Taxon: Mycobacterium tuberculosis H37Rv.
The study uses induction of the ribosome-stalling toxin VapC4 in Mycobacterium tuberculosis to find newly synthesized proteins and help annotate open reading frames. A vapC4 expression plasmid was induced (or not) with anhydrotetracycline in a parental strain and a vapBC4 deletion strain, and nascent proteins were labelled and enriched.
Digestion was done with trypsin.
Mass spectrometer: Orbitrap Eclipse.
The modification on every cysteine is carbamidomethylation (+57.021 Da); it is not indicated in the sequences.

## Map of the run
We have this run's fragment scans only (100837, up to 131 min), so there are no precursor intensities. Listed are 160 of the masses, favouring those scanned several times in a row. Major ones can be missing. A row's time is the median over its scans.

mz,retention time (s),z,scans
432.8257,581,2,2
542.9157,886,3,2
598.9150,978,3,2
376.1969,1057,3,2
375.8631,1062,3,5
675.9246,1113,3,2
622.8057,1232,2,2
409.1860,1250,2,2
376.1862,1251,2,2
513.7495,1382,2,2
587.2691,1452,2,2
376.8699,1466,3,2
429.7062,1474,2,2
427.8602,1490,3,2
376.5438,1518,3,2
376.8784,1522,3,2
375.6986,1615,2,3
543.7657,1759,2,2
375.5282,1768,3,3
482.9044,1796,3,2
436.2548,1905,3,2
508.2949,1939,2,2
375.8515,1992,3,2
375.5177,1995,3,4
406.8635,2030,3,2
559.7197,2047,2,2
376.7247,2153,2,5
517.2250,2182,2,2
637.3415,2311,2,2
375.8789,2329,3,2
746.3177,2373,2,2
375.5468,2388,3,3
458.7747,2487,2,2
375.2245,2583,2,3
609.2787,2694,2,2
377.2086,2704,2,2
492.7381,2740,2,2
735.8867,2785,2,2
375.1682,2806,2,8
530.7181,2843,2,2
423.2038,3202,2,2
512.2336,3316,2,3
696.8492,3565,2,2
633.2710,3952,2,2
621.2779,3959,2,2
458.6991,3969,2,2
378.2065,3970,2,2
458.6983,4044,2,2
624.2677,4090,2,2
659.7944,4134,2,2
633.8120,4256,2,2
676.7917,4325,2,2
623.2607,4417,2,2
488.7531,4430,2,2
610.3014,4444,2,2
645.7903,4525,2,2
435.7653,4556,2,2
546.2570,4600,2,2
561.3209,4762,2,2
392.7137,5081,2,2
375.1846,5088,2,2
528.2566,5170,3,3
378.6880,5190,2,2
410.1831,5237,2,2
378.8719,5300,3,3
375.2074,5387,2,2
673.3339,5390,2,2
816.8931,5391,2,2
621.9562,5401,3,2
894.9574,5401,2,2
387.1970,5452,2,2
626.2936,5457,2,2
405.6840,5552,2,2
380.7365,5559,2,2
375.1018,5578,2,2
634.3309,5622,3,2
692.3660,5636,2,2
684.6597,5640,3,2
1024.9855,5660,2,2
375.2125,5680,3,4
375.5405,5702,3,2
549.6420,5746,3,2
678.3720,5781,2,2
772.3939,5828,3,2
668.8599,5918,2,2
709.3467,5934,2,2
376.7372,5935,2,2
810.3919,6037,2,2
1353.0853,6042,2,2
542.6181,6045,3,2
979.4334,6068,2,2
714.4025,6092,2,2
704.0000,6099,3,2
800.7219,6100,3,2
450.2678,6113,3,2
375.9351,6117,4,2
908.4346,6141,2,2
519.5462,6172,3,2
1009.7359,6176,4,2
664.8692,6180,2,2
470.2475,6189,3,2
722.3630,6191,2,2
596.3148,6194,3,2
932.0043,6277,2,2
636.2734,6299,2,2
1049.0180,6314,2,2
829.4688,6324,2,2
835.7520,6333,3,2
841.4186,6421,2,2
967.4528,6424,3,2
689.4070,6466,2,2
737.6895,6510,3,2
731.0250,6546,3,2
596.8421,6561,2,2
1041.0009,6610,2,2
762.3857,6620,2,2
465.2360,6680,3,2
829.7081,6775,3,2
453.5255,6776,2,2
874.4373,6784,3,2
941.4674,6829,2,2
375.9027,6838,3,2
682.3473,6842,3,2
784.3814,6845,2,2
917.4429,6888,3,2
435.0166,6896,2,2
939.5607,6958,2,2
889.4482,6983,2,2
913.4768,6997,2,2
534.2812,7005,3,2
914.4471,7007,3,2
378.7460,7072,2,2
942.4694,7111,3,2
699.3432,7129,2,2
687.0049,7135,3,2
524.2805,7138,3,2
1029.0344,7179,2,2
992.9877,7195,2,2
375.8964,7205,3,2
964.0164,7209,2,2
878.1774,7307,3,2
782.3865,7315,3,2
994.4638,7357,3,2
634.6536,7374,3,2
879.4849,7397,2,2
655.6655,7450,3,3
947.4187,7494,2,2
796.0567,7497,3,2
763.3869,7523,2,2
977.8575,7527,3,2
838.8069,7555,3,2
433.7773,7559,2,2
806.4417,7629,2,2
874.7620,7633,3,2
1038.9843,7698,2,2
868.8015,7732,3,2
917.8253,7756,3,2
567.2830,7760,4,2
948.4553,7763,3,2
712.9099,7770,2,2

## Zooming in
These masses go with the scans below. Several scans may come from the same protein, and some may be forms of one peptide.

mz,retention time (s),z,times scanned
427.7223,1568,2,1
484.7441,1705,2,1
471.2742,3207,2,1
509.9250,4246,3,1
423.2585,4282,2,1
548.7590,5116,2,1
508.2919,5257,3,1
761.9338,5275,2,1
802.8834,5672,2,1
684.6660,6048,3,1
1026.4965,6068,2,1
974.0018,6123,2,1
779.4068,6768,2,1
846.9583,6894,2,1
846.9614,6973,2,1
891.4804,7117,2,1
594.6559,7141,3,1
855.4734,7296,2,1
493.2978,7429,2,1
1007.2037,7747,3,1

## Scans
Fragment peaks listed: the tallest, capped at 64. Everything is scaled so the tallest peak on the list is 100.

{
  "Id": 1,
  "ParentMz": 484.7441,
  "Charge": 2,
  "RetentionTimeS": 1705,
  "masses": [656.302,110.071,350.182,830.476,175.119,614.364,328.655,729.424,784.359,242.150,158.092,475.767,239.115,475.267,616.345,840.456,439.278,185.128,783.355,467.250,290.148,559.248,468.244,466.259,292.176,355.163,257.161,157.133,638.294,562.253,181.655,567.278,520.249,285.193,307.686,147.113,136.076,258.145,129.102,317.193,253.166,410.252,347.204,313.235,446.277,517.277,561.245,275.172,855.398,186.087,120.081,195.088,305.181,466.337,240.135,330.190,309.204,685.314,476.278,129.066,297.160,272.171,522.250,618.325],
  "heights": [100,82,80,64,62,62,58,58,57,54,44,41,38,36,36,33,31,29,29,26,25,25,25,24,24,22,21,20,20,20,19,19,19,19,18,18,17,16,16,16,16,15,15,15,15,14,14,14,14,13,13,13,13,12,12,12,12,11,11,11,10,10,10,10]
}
Peaks accounted for: 656.302 -> y6; 175.119 -> y1; 328.655 -> y6++; 784.359 -> y8; 242.150 -> b3; 158.092 -> y1-NH3; 185.128 -> b2; 290.148 -> y2; 559.248 -> y5; 355.163 -> y7-H2O++; 157.133 -> a2; 638.294 -> y6-H2O; 855.398 -> y9
Likeliest peptide: LAGAPPGDDR (99%)
Probable second peptide in the scan: HTIVAEAAR, 2+, precursor 484.27. Ions: 239.115 -> b2; 317.193 -> y3; 517.277 -> y5; 616.345 -> y6; 729.424 -> y7; 830.476 -> y8

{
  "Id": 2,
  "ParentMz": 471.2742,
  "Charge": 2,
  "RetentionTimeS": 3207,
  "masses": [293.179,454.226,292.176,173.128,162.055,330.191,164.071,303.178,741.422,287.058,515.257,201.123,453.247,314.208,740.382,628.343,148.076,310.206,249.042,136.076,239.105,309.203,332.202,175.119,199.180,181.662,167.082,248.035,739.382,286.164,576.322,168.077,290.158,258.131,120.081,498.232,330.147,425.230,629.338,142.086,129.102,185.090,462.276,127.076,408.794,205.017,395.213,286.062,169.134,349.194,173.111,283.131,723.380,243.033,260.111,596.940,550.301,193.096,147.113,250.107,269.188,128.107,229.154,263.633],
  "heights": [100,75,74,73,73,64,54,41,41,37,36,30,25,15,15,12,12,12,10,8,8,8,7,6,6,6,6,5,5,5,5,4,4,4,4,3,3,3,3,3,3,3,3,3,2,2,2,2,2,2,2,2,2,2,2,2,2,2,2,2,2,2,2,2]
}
Peaks accounted for: 454.226 -> IPDQ internal; 173.128 -> a2; 303.178 -> y2; 741.422 -> y6; 515.257 -> y4; 201.123 -> b2; 314.208 -> b3; 628.343 -> y5; 175.119 -> y1; 258.131 -> y4++; 498.232 -> y4-NH3
Likeliest peptide: TVLIPDQR (99%)

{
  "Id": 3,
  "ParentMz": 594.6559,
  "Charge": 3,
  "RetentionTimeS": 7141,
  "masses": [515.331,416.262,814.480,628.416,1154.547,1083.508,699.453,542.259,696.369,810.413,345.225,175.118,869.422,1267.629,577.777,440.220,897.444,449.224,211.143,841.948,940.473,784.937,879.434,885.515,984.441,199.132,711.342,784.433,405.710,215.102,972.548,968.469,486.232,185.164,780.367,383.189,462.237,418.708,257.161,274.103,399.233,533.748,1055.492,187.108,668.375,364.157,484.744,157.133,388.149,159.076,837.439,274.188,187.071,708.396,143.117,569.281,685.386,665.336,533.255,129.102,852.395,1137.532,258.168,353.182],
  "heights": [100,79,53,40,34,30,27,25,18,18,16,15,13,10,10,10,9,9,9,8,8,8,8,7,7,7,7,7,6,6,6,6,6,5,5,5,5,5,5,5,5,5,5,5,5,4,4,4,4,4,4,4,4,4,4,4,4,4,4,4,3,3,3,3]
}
Peaks accounted for: 515.331 -> y5; 416.262 -> y4; 814.480 -> y8; 628.416 -> y6; 1154.547 -> b11; 1083.508 -> b10; 699.453 -> y7; 542.259 -> b10++; 696.369 -> b6; 810.413 -> b7; 345.225 -> y3; 175.118 -> y1; 1267.629 -> b12; 577.777 -> b11++; 440.220 -> b8-H2O++; 897.444 -> b8; 449.224 -> b8++; 211.143 -> PI internal; 841.948 -> y16++; 784.937 -> y15++ isotope; 879.434 -> b8-H2O; 885.515 -> y9; 784.433 -> y15++; 405.710 -> b7++; 215.102 -> b2; 972.548 -> y10; 486.232 -> b4; 257.161 -> y2-NH3; 274.103 -> SAD internal; 399.233 -> y4-NH3; 533.748 -> b10-NH3++; 187.108 -> a2; 668.375 -> a6; 484.744 -> b9++; 388.149 -> NSAD internal; 159.076 -> SA internal; 274.188 -> y2; 187.071 -> AD internal; 533.255 -> b10-H2O++; 258.168 -> y5++
Likeliest peptide: VDDRPINSADALVAAVR (99%)

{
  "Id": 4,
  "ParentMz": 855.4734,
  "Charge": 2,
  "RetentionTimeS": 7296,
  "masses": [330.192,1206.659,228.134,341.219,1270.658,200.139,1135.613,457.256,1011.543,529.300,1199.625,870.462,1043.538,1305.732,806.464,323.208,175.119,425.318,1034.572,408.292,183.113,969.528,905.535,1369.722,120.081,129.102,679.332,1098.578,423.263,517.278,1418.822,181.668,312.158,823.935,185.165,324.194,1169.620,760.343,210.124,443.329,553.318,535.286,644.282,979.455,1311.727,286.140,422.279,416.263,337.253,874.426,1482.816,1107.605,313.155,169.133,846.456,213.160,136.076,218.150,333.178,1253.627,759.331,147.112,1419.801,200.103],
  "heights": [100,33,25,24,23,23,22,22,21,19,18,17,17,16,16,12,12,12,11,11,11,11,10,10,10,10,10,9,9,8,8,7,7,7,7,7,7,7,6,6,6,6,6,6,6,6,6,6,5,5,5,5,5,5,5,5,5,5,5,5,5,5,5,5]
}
Peaks accounted for: 1206.659 -> y11-CH4SO; 228.134 -> b2; 341.219 -> b3; 1270.658 -> y11; 200.139 -> a2; 1199.625 -> y10; 870.462 -> y7; 1305.732 -> y12-CH4SO; 806.464 -> y7-CH4SO; 323.208 -> b3-H2O; 175.119 -> y1; 1034.572 -> y9-CH4SO; 969.528 -> y8; 905.535 -> y8-CH4SO; 1369.722 -> y12; 1098.578 -> y9; 423.263 -> b4-NH3; 1418.822 -> y13-CH4SO; 324.194 -> b3-NH3; 210.124 -> b2-H2O; 553.318 -> y4; 286.140 -> EVG internal; 422.279 -> b4-H2O; 416.263 -> y3; 1482.816 -> y13; 846.456 -> p-H2O++; 1253.627 -> y11-NH3
Likeliest peptide: QVLVATEVGM(+15.99)LHQLR (99%)

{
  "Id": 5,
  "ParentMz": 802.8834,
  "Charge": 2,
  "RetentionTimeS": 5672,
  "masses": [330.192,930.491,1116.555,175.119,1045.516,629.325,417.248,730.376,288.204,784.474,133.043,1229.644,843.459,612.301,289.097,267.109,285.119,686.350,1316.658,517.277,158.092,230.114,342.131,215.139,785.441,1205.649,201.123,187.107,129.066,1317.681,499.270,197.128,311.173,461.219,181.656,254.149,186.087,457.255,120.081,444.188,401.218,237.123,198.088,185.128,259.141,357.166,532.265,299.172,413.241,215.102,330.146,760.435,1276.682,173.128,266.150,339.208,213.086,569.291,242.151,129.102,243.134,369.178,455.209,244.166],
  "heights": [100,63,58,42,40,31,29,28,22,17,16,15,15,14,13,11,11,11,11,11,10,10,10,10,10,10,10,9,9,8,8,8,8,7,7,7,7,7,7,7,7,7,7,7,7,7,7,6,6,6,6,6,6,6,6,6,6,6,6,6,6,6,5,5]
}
Peaks accounted for: 930.491 -> y8; 1116.555 -> y10; 175.119 -> y1; 1045.516 -> y9; 629.325 -> y5; 417.248 -> y3; 730.376 -> y6; 288.204 -> y2; 133.043 -> immonium C(cam); 1229.644 -> y11; 843.459 -> y7; 612.301 -> y5-NH3; 289.097 -> b3; 1316.658 -> y12; 158.092 -> y1-NH3; 342.131 -> PDE internal; 215.139 -> IT internal; 201.123 -> SL internal; 129.066 -> b2; 197.128 -> IT-H2O internal; 185.128 -> LA internal; 173.128 -> SL-CO internal; 213.086 -> PD internal; 243.134 -> EL internal
Likeliest peptide: AGCSLADSITPDELR (99%)

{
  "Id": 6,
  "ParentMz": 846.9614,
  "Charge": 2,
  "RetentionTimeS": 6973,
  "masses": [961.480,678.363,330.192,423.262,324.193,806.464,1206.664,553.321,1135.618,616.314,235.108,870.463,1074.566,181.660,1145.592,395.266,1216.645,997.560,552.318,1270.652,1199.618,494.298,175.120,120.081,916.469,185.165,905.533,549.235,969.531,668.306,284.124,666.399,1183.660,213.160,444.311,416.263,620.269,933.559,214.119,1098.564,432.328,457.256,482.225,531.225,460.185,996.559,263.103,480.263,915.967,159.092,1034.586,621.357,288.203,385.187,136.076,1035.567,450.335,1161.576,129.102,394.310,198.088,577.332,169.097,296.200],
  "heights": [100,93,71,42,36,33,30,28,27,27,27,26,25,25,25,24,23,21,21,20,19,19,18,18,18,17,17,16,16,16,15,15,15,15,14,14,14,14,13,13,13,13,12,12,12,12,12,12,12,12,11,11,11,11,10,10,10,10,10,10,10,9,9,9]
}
Relative to scan 4, this peptide measures about 17.02 Da lighter. Shared peaks include that scan's y1, y3, y4, y7, y8, y9, y10 and y11. Moved by the same mass: that scan's b3 to 324.193.
Peaks accounted for: 423.262 -> b4; 324.193 -> b3; 806.464 -> y7-CH4SO; 1206.664 -> y11-CH4SO; 553.321 -> y4; 1135.618 -> y10-CH4SO; 870.463 -> y7; 395.266 -> a4; 1270.652 -> y11; 1199.618 -> y10; 494.298 -> b5; 175.120 -> y1; 905.533 -> y8-CH4SO; 969.531 -> y8; 666.399 -> y5; 416.263 -> y3; 1098.564 -> y9; 288.203 -> y2; 577.332 -> b6-H2O; 296.200 -> a3
Likeliest peptide: (-17.03)-QVLVATEVGM(+15.99)LHQLR (99%)
Probable second peptide in the scan: DFGSAAALPADPTWFK, 2+, precursor 847.42. Ions: 263.103 -> b2; 480.263 -> y3; 549.235 -> b6; 620.269 -> b7; 678.363 -> y5; 961.480 -> y8; 1074.566 -> y9; 1216.645 -> y11

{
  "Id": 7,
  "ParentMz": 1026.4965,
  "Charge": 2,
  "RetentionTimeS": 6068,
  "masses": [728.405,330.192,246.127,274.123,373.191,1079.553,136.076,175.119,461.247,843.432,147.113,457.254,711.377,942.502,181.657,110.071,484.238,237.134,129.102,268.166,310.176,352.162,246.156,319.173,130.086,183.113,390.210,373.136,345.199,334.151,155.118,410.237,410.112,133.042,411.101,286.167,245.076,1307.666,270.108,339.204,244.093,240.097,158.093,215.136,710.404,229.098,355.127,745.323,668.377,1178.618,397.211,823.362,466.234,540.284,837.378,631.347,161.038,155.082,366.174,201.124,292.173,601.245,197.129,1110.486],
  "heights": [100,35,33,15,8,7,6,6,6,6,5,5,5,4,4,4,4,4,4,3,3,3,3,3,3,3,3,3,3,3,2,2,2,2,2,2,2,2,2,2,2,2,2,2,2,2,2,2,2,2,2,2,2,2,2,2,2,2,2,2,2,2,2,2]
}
Peaks accounted for: 728.405 -> y8; 246.127 -> a2; 274.123 -> b2; 373.191 -> b3; 1079.553 -> y11; 175.119 -> y1; 461.247 -> y5; 843.432 -> y9; 711.377 -> y8-NH3; 942.502 -> y10; 110.071 -> immonium H; 237.134 -> VH internal; 268.166 -> PGI internal; 352.162 -> HVD internal; 319.173 -> y3; 390.210 -> y4; 373.136 -> EGAD internal; 345.199 -> a3; 410.237 -> PGIAA internal; 133.042 -> a1; 245.076 -> DE internal; 1307.666 -> y13; 270.108 -> DPG internal; 339.204 -> PGIA internal; 244.093 -> GAD internal; 158.093 -> y1-NH3; 745.323 -> b7; 1178.618 -> y12; 540.284 -> y11++; 631.347 -> y7; 155.082 -> PG internal; 1110.486 -> b10
Likeliest peptide: CLVEGADEVHVDPGIAASGR (99%)

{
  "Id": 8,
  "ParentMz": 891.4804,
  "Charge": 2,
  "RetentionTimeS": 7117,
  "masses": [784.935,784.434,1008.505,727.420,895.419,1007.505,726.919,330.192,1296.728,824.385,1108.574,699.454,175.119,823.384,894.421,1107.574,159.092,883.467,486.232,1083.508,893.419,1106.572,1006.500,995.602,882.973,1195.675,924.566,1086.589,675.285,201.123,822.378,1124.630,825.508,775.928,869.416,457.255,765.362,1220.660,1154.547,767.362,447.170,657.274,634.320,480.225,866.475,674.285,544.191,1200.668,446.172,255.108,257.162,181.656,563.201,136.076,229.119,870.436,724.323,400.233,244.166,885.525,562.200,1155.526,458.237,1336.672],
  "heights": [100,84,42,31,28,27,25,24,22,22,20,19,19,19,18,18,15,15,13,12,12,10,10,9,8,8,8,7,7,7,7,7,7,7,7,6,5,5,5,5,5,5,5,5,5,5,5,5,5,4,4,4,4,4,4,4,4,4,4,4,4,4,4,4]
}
Same neutral mass as scan 3, in a different charge state and at about the same time. Recurring here: that scan's b4, b10, b11, y1, y7, y9 and y15++.
Peaks accounted for: 784.935 -> y15++ isotope; 784.434 -> y15++; 727.420 -> y14++ isotope; 726.919 -> y14++; 1296.728 -> y13; 699.454 -> y7; 175.119 -> y1; 486.232 -> b4; 1083.508 -> b10; 882.973 -> p-NH3++; 1086.589 -> y11; 775.928 -> y15-NH3++; 1154.547 -> b11; 634.320 -> b12++; 257.162 -> y2-NH3; 885.525 -> y9; 458.237 -> a4
Likeliest peptide: VDDRPINSADALVAAVR (99%)
Probable second peptide in the scan: SGWDDLVLAGGVESMSR, 2+, precursor 889.92. Ions: 480.225 -> y4; 674.285 -> b6; 765.362 -> y7; 822.378 -> y8; 893.419 -> y9; 1006.500 -> y10

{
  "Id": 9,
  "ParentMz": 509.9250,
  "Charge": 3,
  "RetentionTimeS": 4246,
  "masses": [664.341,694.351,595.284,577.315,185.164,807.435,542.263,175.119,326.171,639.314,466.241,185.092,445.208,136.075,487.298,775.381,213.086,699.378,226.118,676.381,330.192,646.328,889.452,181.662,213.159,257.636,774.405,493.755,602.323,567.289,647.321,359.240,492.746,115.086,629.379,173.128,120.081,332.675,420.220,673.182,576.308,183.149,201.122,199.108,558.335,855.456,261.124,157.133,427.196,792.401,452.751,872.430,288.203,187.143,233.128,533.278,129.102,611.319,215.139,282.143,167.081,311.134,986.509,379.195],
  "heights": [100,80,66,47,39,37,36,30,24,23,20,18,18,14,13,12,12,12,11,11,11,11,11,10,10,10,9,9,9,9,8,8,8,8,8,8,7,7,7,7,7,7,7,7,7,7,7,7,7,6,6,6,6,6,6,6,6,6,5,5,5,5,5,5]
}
Peaks accounted for: 664.341 -> y5; 542.263 -> b5; 175.119 -> y1; 639.314 -> b6; 466.241 -> y3; 445.208 -> b4; 136.075 -> immonium Y; 775.381 -> y6-NH3; 646.328 -> y5-H2O; 889.452 -> y7; 493.755 -> y8++; 567.289 -> y4; 647.321 -> y5-NH3; 332.675 -> y5++; 261.124 -> b2; 427.196 -> b4-H2O; 792.401 -> y6; 872.430 -> y7-NH3; 233.128 -> a2; 533.278 -> y9-H2O++; 611.319 -> a6; 282.143 -> PPS internal; 986.509 -> y8; 379.195 -> PPSP internal
Likeliest peptide: YPPSPPPQPTQYR (99%)
Probable second peptide in the scan: DPLVEYQR, 2+, precursor 510.26. Ions: 213.086 -> b2; 326.171 -> b3; 595.284 -> y4; 694.351 -> y5; 807.435 -> y6

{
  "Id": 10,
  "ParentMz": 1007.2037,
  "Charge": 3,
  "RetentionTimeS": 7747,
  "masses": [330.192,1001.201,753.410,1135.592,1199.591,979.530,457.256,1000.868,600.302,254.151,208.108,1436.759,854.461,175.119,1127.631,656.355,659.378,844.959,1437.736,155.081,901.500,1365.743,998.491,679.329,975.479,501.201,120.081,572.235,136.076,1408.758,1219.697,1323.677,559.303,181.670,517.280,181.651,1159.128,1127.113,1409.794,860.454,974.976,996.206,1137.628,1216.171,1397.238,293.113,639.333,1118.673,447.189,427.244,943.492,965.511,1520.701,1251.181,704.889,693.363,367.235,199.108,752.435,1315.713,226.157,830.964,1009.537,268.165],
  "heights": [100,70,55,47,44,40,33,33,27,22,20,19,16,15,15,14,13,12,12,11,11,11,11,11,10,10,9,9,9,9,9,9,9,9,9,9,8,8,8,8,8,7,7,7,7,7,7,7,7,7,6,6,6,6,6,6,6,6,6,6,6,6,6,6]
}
Peaks accounted for: 1001.201 -> p-NH3+++; 753.410 -> y7; 1135.592 -> y11-CH4SO; 1199.591 -> y11; 1000.868 -> p-H2O+++; 600.302 -> y11++; 254.151 -> PGV internal; 208.108 -> b2-H2O; 1436.759 -> b14-NH3; 854.461 -> y8; 175.119 -> y1; 656.355 -> y6; 844.959 -> b17-H2O++; 155.081 -> PG internal; 901.500 -> b18-H2O++; 501.201 -> b4-NH3; 572.235 -> b5-NH3; 136.076 -> immonium Y; 1323.677 -> b13-NH3; 559.303 -> y5; 1159.128 -> y23++; 1397.238 -> y27++; 293.113 -> YE internal; 639.333 -> y6-NH3; 447.189 -> PTM(+15.99)T internal; 1251.181 -> y25++; 367.235 -> IPGV internal; 199.108 -> PT internal; 1315.713 -> y26++; 268.165 -> PGL internal
Likeliest peptide: QPYEALGGTRPGLIPGVIPTM(+15.99)TPPPGMVR via the M+1 peak (90%)

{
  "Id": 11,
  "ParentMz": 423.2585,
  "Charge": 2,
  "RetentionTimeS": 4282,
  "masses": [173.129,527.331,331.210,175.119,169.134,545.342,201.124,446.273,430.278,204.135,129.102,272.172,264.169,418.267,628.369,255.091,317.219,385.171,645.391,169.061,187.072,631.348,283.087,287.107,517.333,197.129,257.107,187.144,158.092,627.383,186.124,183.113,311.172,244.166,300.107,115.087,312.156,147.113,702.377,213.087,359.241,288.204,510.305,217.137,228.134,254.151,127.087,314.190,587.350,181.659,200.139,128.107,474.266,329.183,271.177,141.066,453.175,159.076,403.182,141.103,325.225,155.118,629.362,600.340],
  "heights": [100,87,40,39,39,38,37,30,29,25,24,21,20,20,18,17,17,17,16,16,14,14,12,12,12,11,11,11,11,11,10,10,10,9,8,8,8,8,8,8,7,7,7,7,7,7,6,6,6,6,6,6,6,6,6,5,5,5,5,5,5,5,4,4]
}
Peaks accounted for: 173.129 -> a2; 201.124 -> b2; 204.135 -> y2; 129.102 -> y1-H2O; 418.267 -> y4; 628.369 -> y6-NH3; 317.219 -> y3; 645.391 -> y6; 517.333 -> y5; 627.383 -> y6-H2O; 186.124 -> y2-H2O; 183.113 -> b2-H2O; 311.172 -> b3-H2O; 312.156 -> b3-NH3; 147.113 -> y1; 329.183 -> b3
Likeliest peptide: TVQVTLGK (99%)

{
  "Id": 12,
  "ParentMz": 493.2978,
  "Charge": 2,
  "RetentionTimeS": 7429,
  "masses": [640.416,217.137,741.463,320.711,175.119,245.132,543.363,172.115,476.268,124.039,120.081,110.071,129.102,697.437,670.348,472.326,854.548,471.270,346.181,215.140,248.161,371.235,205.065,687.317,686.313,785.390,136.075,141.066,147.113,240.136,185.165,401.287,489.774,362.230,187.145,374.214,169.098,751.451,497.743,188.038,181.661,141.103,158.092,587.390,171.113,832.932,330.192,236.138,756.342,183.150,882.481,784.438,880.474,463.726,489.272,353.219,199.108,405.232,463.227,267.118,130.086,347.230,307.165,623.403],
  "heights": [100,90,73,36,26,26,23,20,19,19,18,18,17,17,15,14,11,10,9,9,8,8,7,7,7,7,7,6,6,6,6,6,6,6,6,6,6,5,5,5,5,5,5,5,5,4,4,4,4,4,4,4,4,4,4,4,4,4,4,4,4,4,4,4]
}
Peaks accounted for: 640.416 -> y6; 217.137 -> a2; 741.463 -> y7; 320.711 -> y6++; 175.119 -> y1; 245.132 -> b2; 543.363 -> y5; 472.326 -> y4; 854.548 -> y8; 346.181 -> b3; 215.140 -> IT internal; 371.235 -> y7++; 240.136 -> PAA internal; 401.287 -> y3; 362.230 -> y7-H2O++; 187.145 -> IT-CO internal; 169.098 -> PA internal; 141.103 -> PA-CO internal; 158.092 -> y1-NH3; 171.113 -> TP-CO internal; 353.219 -> PAAL internal; 199.108 -> TP internal
Likeliest peptide: MITPAALLR (99%)

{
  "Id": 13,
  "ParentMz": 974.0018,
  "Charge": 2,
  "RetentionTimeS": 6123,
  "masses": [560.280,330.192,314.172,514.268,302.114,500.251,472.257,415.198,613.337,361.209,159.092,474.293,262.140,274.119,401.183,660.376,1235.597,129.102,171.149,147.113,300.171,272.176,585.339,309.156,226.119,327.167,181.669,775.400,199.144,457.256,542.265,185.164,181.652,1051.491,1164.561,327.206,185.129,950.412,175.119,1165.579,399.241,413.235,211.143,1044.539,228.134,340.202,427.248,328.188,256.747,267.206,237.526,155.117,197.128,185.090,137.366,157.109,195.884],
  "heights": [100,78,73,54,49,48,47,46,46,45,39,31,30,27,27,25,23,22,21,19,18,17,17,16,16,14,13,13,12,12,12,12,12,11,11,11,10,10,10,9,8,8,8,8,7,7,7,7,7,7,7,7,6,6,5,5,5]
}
Peaks accounted for: 560.280 -> y6; 613.337 -> b7; 1235.597 -> y12; 585.339 -> a7; 542.265 -> y6-H2O; 1051.491 -> y10; 1164.561 -> y11; 175.119 -> y1; 157.109 -> y1-H2O
Likeliest peptide: SKAPGATVALTFQDPSGGSR (90%)

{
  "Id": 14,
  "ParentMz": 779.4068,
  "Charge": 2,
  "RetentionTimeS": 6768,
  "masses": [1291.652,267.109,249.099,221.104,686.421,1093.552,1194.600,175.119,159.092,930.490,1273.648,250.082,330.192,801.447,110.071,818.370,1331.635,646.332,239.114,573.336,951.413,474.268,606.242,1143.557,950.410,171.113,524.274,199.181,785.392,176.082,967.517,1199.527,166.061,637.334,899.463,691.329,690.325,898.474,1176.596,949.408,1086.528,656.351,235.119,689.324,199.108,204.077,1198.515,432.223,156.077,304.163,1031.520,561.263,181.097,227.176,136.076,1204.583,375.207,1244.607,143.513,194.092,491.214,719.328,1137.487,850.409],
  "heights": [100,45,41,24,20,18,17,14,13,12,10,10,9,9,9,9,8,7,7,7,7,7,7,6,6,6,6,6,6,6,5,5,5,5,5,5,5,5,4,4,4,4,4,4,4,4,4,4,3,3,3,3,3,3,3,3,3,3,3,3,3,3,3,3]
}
Peaks accounted for: 175.119 -> y1; 110.071 -> immonium H; 1331.635 -> y13; 1143.557 -> y11; 199.181 -> a2; 785.392 -> y7; 898.474 -> y8; 1086.528 -> y10; 656.351 -> y6; 227.176 -> b2; 1244.607 -> y12
Likeliest peptide: ILSTGGMLEAAHTTR (90%)
Probable second peptide in the scan: EHPTYEDIVGLER, 2+, precursor 779.38. Ions: 267.109 -> b2; 304.163 -> y2; 474.268 -> y4; 573.336 -> y5; 686.421 -> y6; 801.447 -> y7; 930.490 -> y8; 1093.552 -> y9; 1194.600 -> y10; 1291.652 -> y11

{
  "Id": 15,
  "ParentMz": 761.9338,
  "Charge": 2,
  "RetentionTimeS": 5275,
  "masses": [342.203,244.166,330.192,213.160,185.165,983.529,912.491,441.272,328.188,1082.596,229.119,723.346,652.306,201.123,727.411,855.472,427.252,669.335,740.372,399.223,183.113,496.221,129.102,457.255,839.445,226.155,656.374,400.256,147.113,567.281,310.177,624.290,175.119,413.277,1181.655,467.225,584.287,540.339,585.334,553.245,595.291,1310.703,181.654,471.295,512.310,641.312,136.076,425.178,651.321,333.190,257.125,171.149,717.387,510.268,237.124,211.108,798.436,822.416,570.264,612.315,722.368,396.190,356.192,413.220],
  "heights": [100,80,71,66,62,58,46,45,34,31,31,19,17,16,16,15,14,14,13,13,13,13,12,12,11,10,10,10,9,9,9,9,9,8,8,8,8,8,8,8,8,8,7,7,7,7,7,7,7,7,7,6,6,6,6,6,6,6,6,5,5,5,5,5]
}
Peaks accounted for: 342.203 -> b3; 244.166 -> y2; 213.160 -> b2; 185.165 -> a2; 983.529 -> y12; 912.491 -> y11; 441.272 -> b4; 328.188 -> VEV internal; 1082.596 -> y13; 229.119 -> VE internal; 201.123 -> VE-CO internal; 727.411 -> y8; 855.472 -> y10; 399.223 -> EVVA internal; 129.102 -> y1-H2O; 226.155 -> y2-H2O; 656.374 -> y7; 400.256 -> y4; 147.113 -> y1; 310.177 -> VEV-H2O internal; 413.277 -> a4; 1181.655 -> y14; 540.339 -> b5; 585.334 -> y6; 1310.703 -> y15; 471.295 -> y5; 257.125 -> AAN internal; 211.108 -> VE-H2O internal
Likeliest peptide: IVEVVAGGAAANAGVPK (99%)

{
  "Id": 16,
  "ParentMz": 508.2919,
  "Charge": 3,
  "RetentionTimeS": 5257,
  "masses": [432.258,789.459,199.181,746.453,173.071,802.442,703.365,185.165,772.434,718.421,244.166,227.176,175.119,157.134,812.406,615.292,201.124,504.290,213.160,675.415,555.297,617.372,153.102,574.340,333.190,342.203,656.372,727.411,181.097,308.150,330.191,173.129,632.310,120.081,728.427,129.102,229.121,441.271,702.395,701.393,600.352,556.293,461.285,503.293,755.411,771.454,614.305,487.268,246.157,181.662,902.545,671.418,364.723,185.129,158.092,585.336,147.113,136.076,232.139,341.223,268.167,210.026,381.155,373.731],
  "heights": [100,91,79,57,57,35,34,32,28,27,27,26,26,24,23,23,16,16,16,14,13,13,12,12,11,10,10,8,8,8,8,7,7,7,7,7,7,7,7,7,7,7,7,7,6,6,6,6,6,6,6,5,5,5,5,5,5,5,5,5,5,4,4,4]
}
The same neutral mass as scan 15, in a different charge state and at about the same time. Shared peaks include that scan's b2, b3, b4, y1, y2, y6, y7 and y8.
Peaks accounted for: 185.165 -> a2; 244.166 -> y2; 213.160 -> b2; 342.203 -> b3; 656.372 -> y7; 727.411 -> y8; 129.102 -> y1-H2O; 441.271 -> b4; 585.336 -> y6; 147.113 -> y1
Likeliest peptide: IVEVVAGGAAANAGVPK (90%)

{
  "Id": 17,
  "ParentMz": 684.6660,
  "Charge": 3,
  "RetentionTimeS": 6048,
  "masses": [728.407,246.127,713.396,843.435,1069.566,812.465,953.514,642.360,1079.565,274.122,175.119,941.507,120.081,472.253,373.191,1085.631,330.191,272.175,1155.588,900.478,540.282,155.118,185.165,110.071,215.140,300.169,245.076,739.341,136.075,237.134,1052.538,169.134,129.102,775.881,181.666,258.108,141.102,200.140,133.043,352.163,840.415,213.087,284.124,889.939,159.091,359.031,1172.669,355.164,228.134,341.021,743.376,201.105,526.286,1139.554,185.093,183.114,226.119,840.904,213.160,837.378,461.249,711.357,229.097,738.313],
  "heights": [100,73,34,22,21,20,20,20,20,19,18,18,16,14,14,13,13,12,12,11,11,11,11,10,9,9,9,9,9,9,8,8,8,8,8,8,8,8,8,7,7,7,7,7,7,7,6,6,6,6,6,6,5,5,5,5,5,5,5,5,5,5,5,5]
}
Same neutral mass as scan 7, at another charge and at about the same time. Recurring here: scan 7's b2, b3, y1, y5, y8, y9, y11 and y11++.
Peaks accounted for: 728.407 -> y8; 246.127 -> a2; 843.435 -> y9; 1079.565 -> y11; 274.122 -> b2; 175.119 -> y1; 373.191 -> b3; 540.282 -> y11++; 185.165 -> LV-CO internal; 110.071 -> immonium H; 245.076 -> DE internal; 237.134 -> VH internal; 775.881 -> y16++; 258.108 -> EGA internal; 133.043 -> a1; 352.163 -> HVD internal; 840.415 -> y17++; 213.087 -> DP internal; 889.939 -> y18++; 185.093 -> DP-CO internal; 213.160 -> LV internal; 461.249 -> y5
Likeliest peptide: CLVEGADEVHVDPGIAASGR (90%)

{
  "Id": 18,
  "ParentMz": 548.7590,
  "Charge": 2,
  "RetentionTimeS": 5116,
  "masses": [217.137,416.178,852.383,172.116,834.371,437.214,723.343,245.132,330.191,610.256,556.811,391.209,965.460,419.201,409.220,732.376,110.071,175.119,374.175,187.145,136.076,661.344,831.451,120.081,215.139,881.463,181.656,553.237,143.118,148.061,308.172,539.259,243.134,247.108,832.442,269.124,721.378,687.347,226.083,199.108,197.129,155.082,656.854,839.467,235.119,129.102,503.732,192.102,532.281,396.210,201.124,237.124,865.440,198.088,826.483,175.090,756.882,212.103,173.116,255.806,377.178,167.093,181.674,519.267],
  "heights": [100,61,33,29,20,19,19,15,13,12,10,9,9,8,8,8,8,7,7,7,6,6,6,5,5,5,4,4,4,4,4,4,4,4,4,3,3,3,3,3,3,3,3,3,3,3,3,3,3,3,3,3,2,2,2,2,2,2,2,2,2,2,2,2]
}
Peaks accounted for: 217.137 -> a2; 416.178 -> y5; 852.383 -> y9; 834.371 -> y9-H2O; 437.214 -> EIGH internal; 723.343 -> y8; 245.132 -> b2; 610.256 -> y7; 110.071 -> immonium H; 374.175 -> b3; 215.139 -> IE-CO internal; 553.237 -> y6; 148.061 -> y1; 308.172 -> IGH internal; 243.134 -> IE internal; 269.124 -> PGGG internal; 155.082 -> PG internal; 235.119 -> HP internal; 212.103 -> PGG internal
Likeliest peptide: MIEIGHPGGGE (99%)

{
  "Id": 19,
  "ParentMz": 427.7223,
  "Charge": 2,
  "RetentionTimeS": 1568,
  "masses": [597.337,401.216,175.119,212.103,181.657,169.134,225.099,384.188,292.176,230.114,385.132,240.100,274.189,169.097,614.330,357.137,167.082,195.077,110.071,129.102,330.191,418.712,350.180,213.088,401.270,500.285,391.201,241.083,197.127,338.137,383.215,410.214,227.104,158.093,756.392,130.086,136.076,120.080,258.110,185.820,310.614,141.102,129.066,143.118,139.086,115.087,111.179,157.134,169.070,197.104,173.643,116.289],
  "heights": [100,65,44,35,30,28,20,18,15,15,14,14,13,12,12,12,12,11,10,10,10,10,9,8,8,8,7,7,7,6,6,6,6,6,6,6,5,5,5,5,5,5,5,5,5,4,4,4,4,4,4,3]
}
Peaks accounted for: 597.337 -> y5; 401.216 -> y3; 175.119 -> y1; 169.134 -> PV-CO internal; 384.188 -> y3-NH3; 230.114 -> a2; 240.100 -> b2-H2O; 500.285 -> y4; 241.083 -> b2-NH3; 197.127 -> PV internal; 338.137 -> b3-NH3; 227.104 -> EP internal; 158.093 -> y1-NH3; 258.110 -> b2
Likeliest peptide: QEPVPER (98%)

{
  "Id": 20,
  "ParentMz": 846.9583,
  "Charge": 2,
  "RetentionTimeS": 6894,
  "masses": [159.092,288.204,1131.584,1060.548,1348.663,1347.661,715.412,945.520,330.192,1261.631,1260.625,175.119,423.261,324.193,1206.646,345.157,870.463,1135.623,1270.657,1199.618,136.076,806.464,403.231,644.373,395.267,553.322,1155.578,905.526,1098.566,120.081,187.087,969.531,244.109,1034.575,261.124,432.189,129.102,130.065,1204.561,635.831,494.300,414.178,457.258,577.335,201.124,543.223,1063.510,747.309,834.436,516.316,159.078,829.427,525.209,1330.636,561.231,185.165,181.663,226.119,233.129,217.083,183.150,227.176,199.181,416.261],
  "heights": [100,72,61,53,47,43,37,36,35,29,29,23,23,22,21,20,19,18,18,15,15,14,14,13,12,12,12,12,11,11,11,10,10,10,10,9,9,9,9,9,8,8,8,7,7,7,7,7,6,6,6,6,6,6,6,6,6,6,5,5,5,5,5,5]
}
Same precursor as scan 6. Recurring here: scan 6's y2, y3, y4, y7, y8, y9, y10 and y11.
Peaks accounted for: 288.204 -> y2; 1261.631 -> b12-NH3 isotope; 1260.625 -> b12-NH3; 175.119 -> y1; 423.261 -> b4; 324.193 -> b3; 870.463 -> y7; 1135.623 -> y10-CH4SO; 1270.657 -> y11; 1199.618 -> y10; 806.464 -> y7-CH4SO; 395.267 -> a4; 553.322 -> y4; 1098.566 -> y9; 969.531 -> y8; 1034.575 -> y9-CH4SO; 635.831 -> y11++; 494.300 -> b5; 577.335 -> b6-H2O; 416.261 -> y3
Likeliest peptide: (-17.03)-QVLVATEVGM(+15.99)LHQLR (99%)
Probable second peptide in the scan: TGWSEADVMAQIDLR, 2+, precursor 846.41. Ions: 159.078 -> b2; 345.157 -> b3; 403.231 -> y3; 432.189 -> b4; 516.316 -> y4; 561.231 -> b5; 644.373 -> y5; 715.412 -> y6; 945.520 -> y8; 1060.548 -> y9; 1131.584 -> y10; 1347.661 -> y12

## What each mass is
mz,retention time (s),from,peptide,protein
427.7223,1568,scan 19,QEPVPER,Possible transcriptional regulatory protein (Probably TetR-family) (P95103)
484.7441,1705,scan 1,LAGAPPGDDR,nnr
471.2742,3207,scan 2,TVLIPDQR,nadA
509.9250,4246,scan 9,YPPSPPPQPTQYR,pepD
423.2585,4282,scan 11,TVQVTLGK,pepD
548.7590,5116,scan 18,MIEIGHPGGGE,nadA
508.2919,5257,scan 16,IVEVVAGGAAANAGVPK,pepD
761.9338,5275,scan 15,IVEVVAGGAAANAGVPK,pepD
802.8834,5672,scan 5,AGCSLADSITPDELR,nadA
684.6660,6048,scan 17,CLVEGADEVHVDPGIAASGR,nadA
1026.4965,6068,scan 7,CLVEGADEVHVDPGIAASGR,nadA
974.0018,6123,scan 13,SKAPGATVALTFQDPSGGSR,pepD
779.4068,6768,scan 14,ILSTGGMLEAAHTTR,nadA
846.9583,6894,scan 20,(-17.03)-QVLVATEVGM(+15.99)LHQLR,nadA
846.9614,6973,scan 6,(-17.03)-QVLVATEVGM(+15.99)LHQLR,nadA
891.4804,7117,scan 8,VDDRPINSADALVAAVR,pepD
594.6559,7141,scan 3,VDDRPINSADALVAAVR,pepD
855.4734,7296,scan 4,QVLVATEVGM(+15.99)LHQLR,nadA
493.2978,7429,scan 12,MITPAALLR,nadA
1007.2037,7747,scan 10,QPYEALGGTRPGLIPGVIPTM(+15.99)TPPPGMVR via the M+1 peak,pepD

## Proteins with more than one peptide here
- Scans 2, 4, 5, 6, 7, 12, 14, 17, 18 and 20: 7 peptides of Quinolinate synthase (nadA, P9WJK1). These scans cover residues 104-126, 252-266, 269-283, 305-333 and 339-349 of its 349 residues.
- Scans 3, 8, 9, 10, 11, 13, 15 and 16: 6 peptides of Serine protease PepD (pepD, O53896). These scans cover residues 53-94, 394-410 and 417-461 of its 464 residues.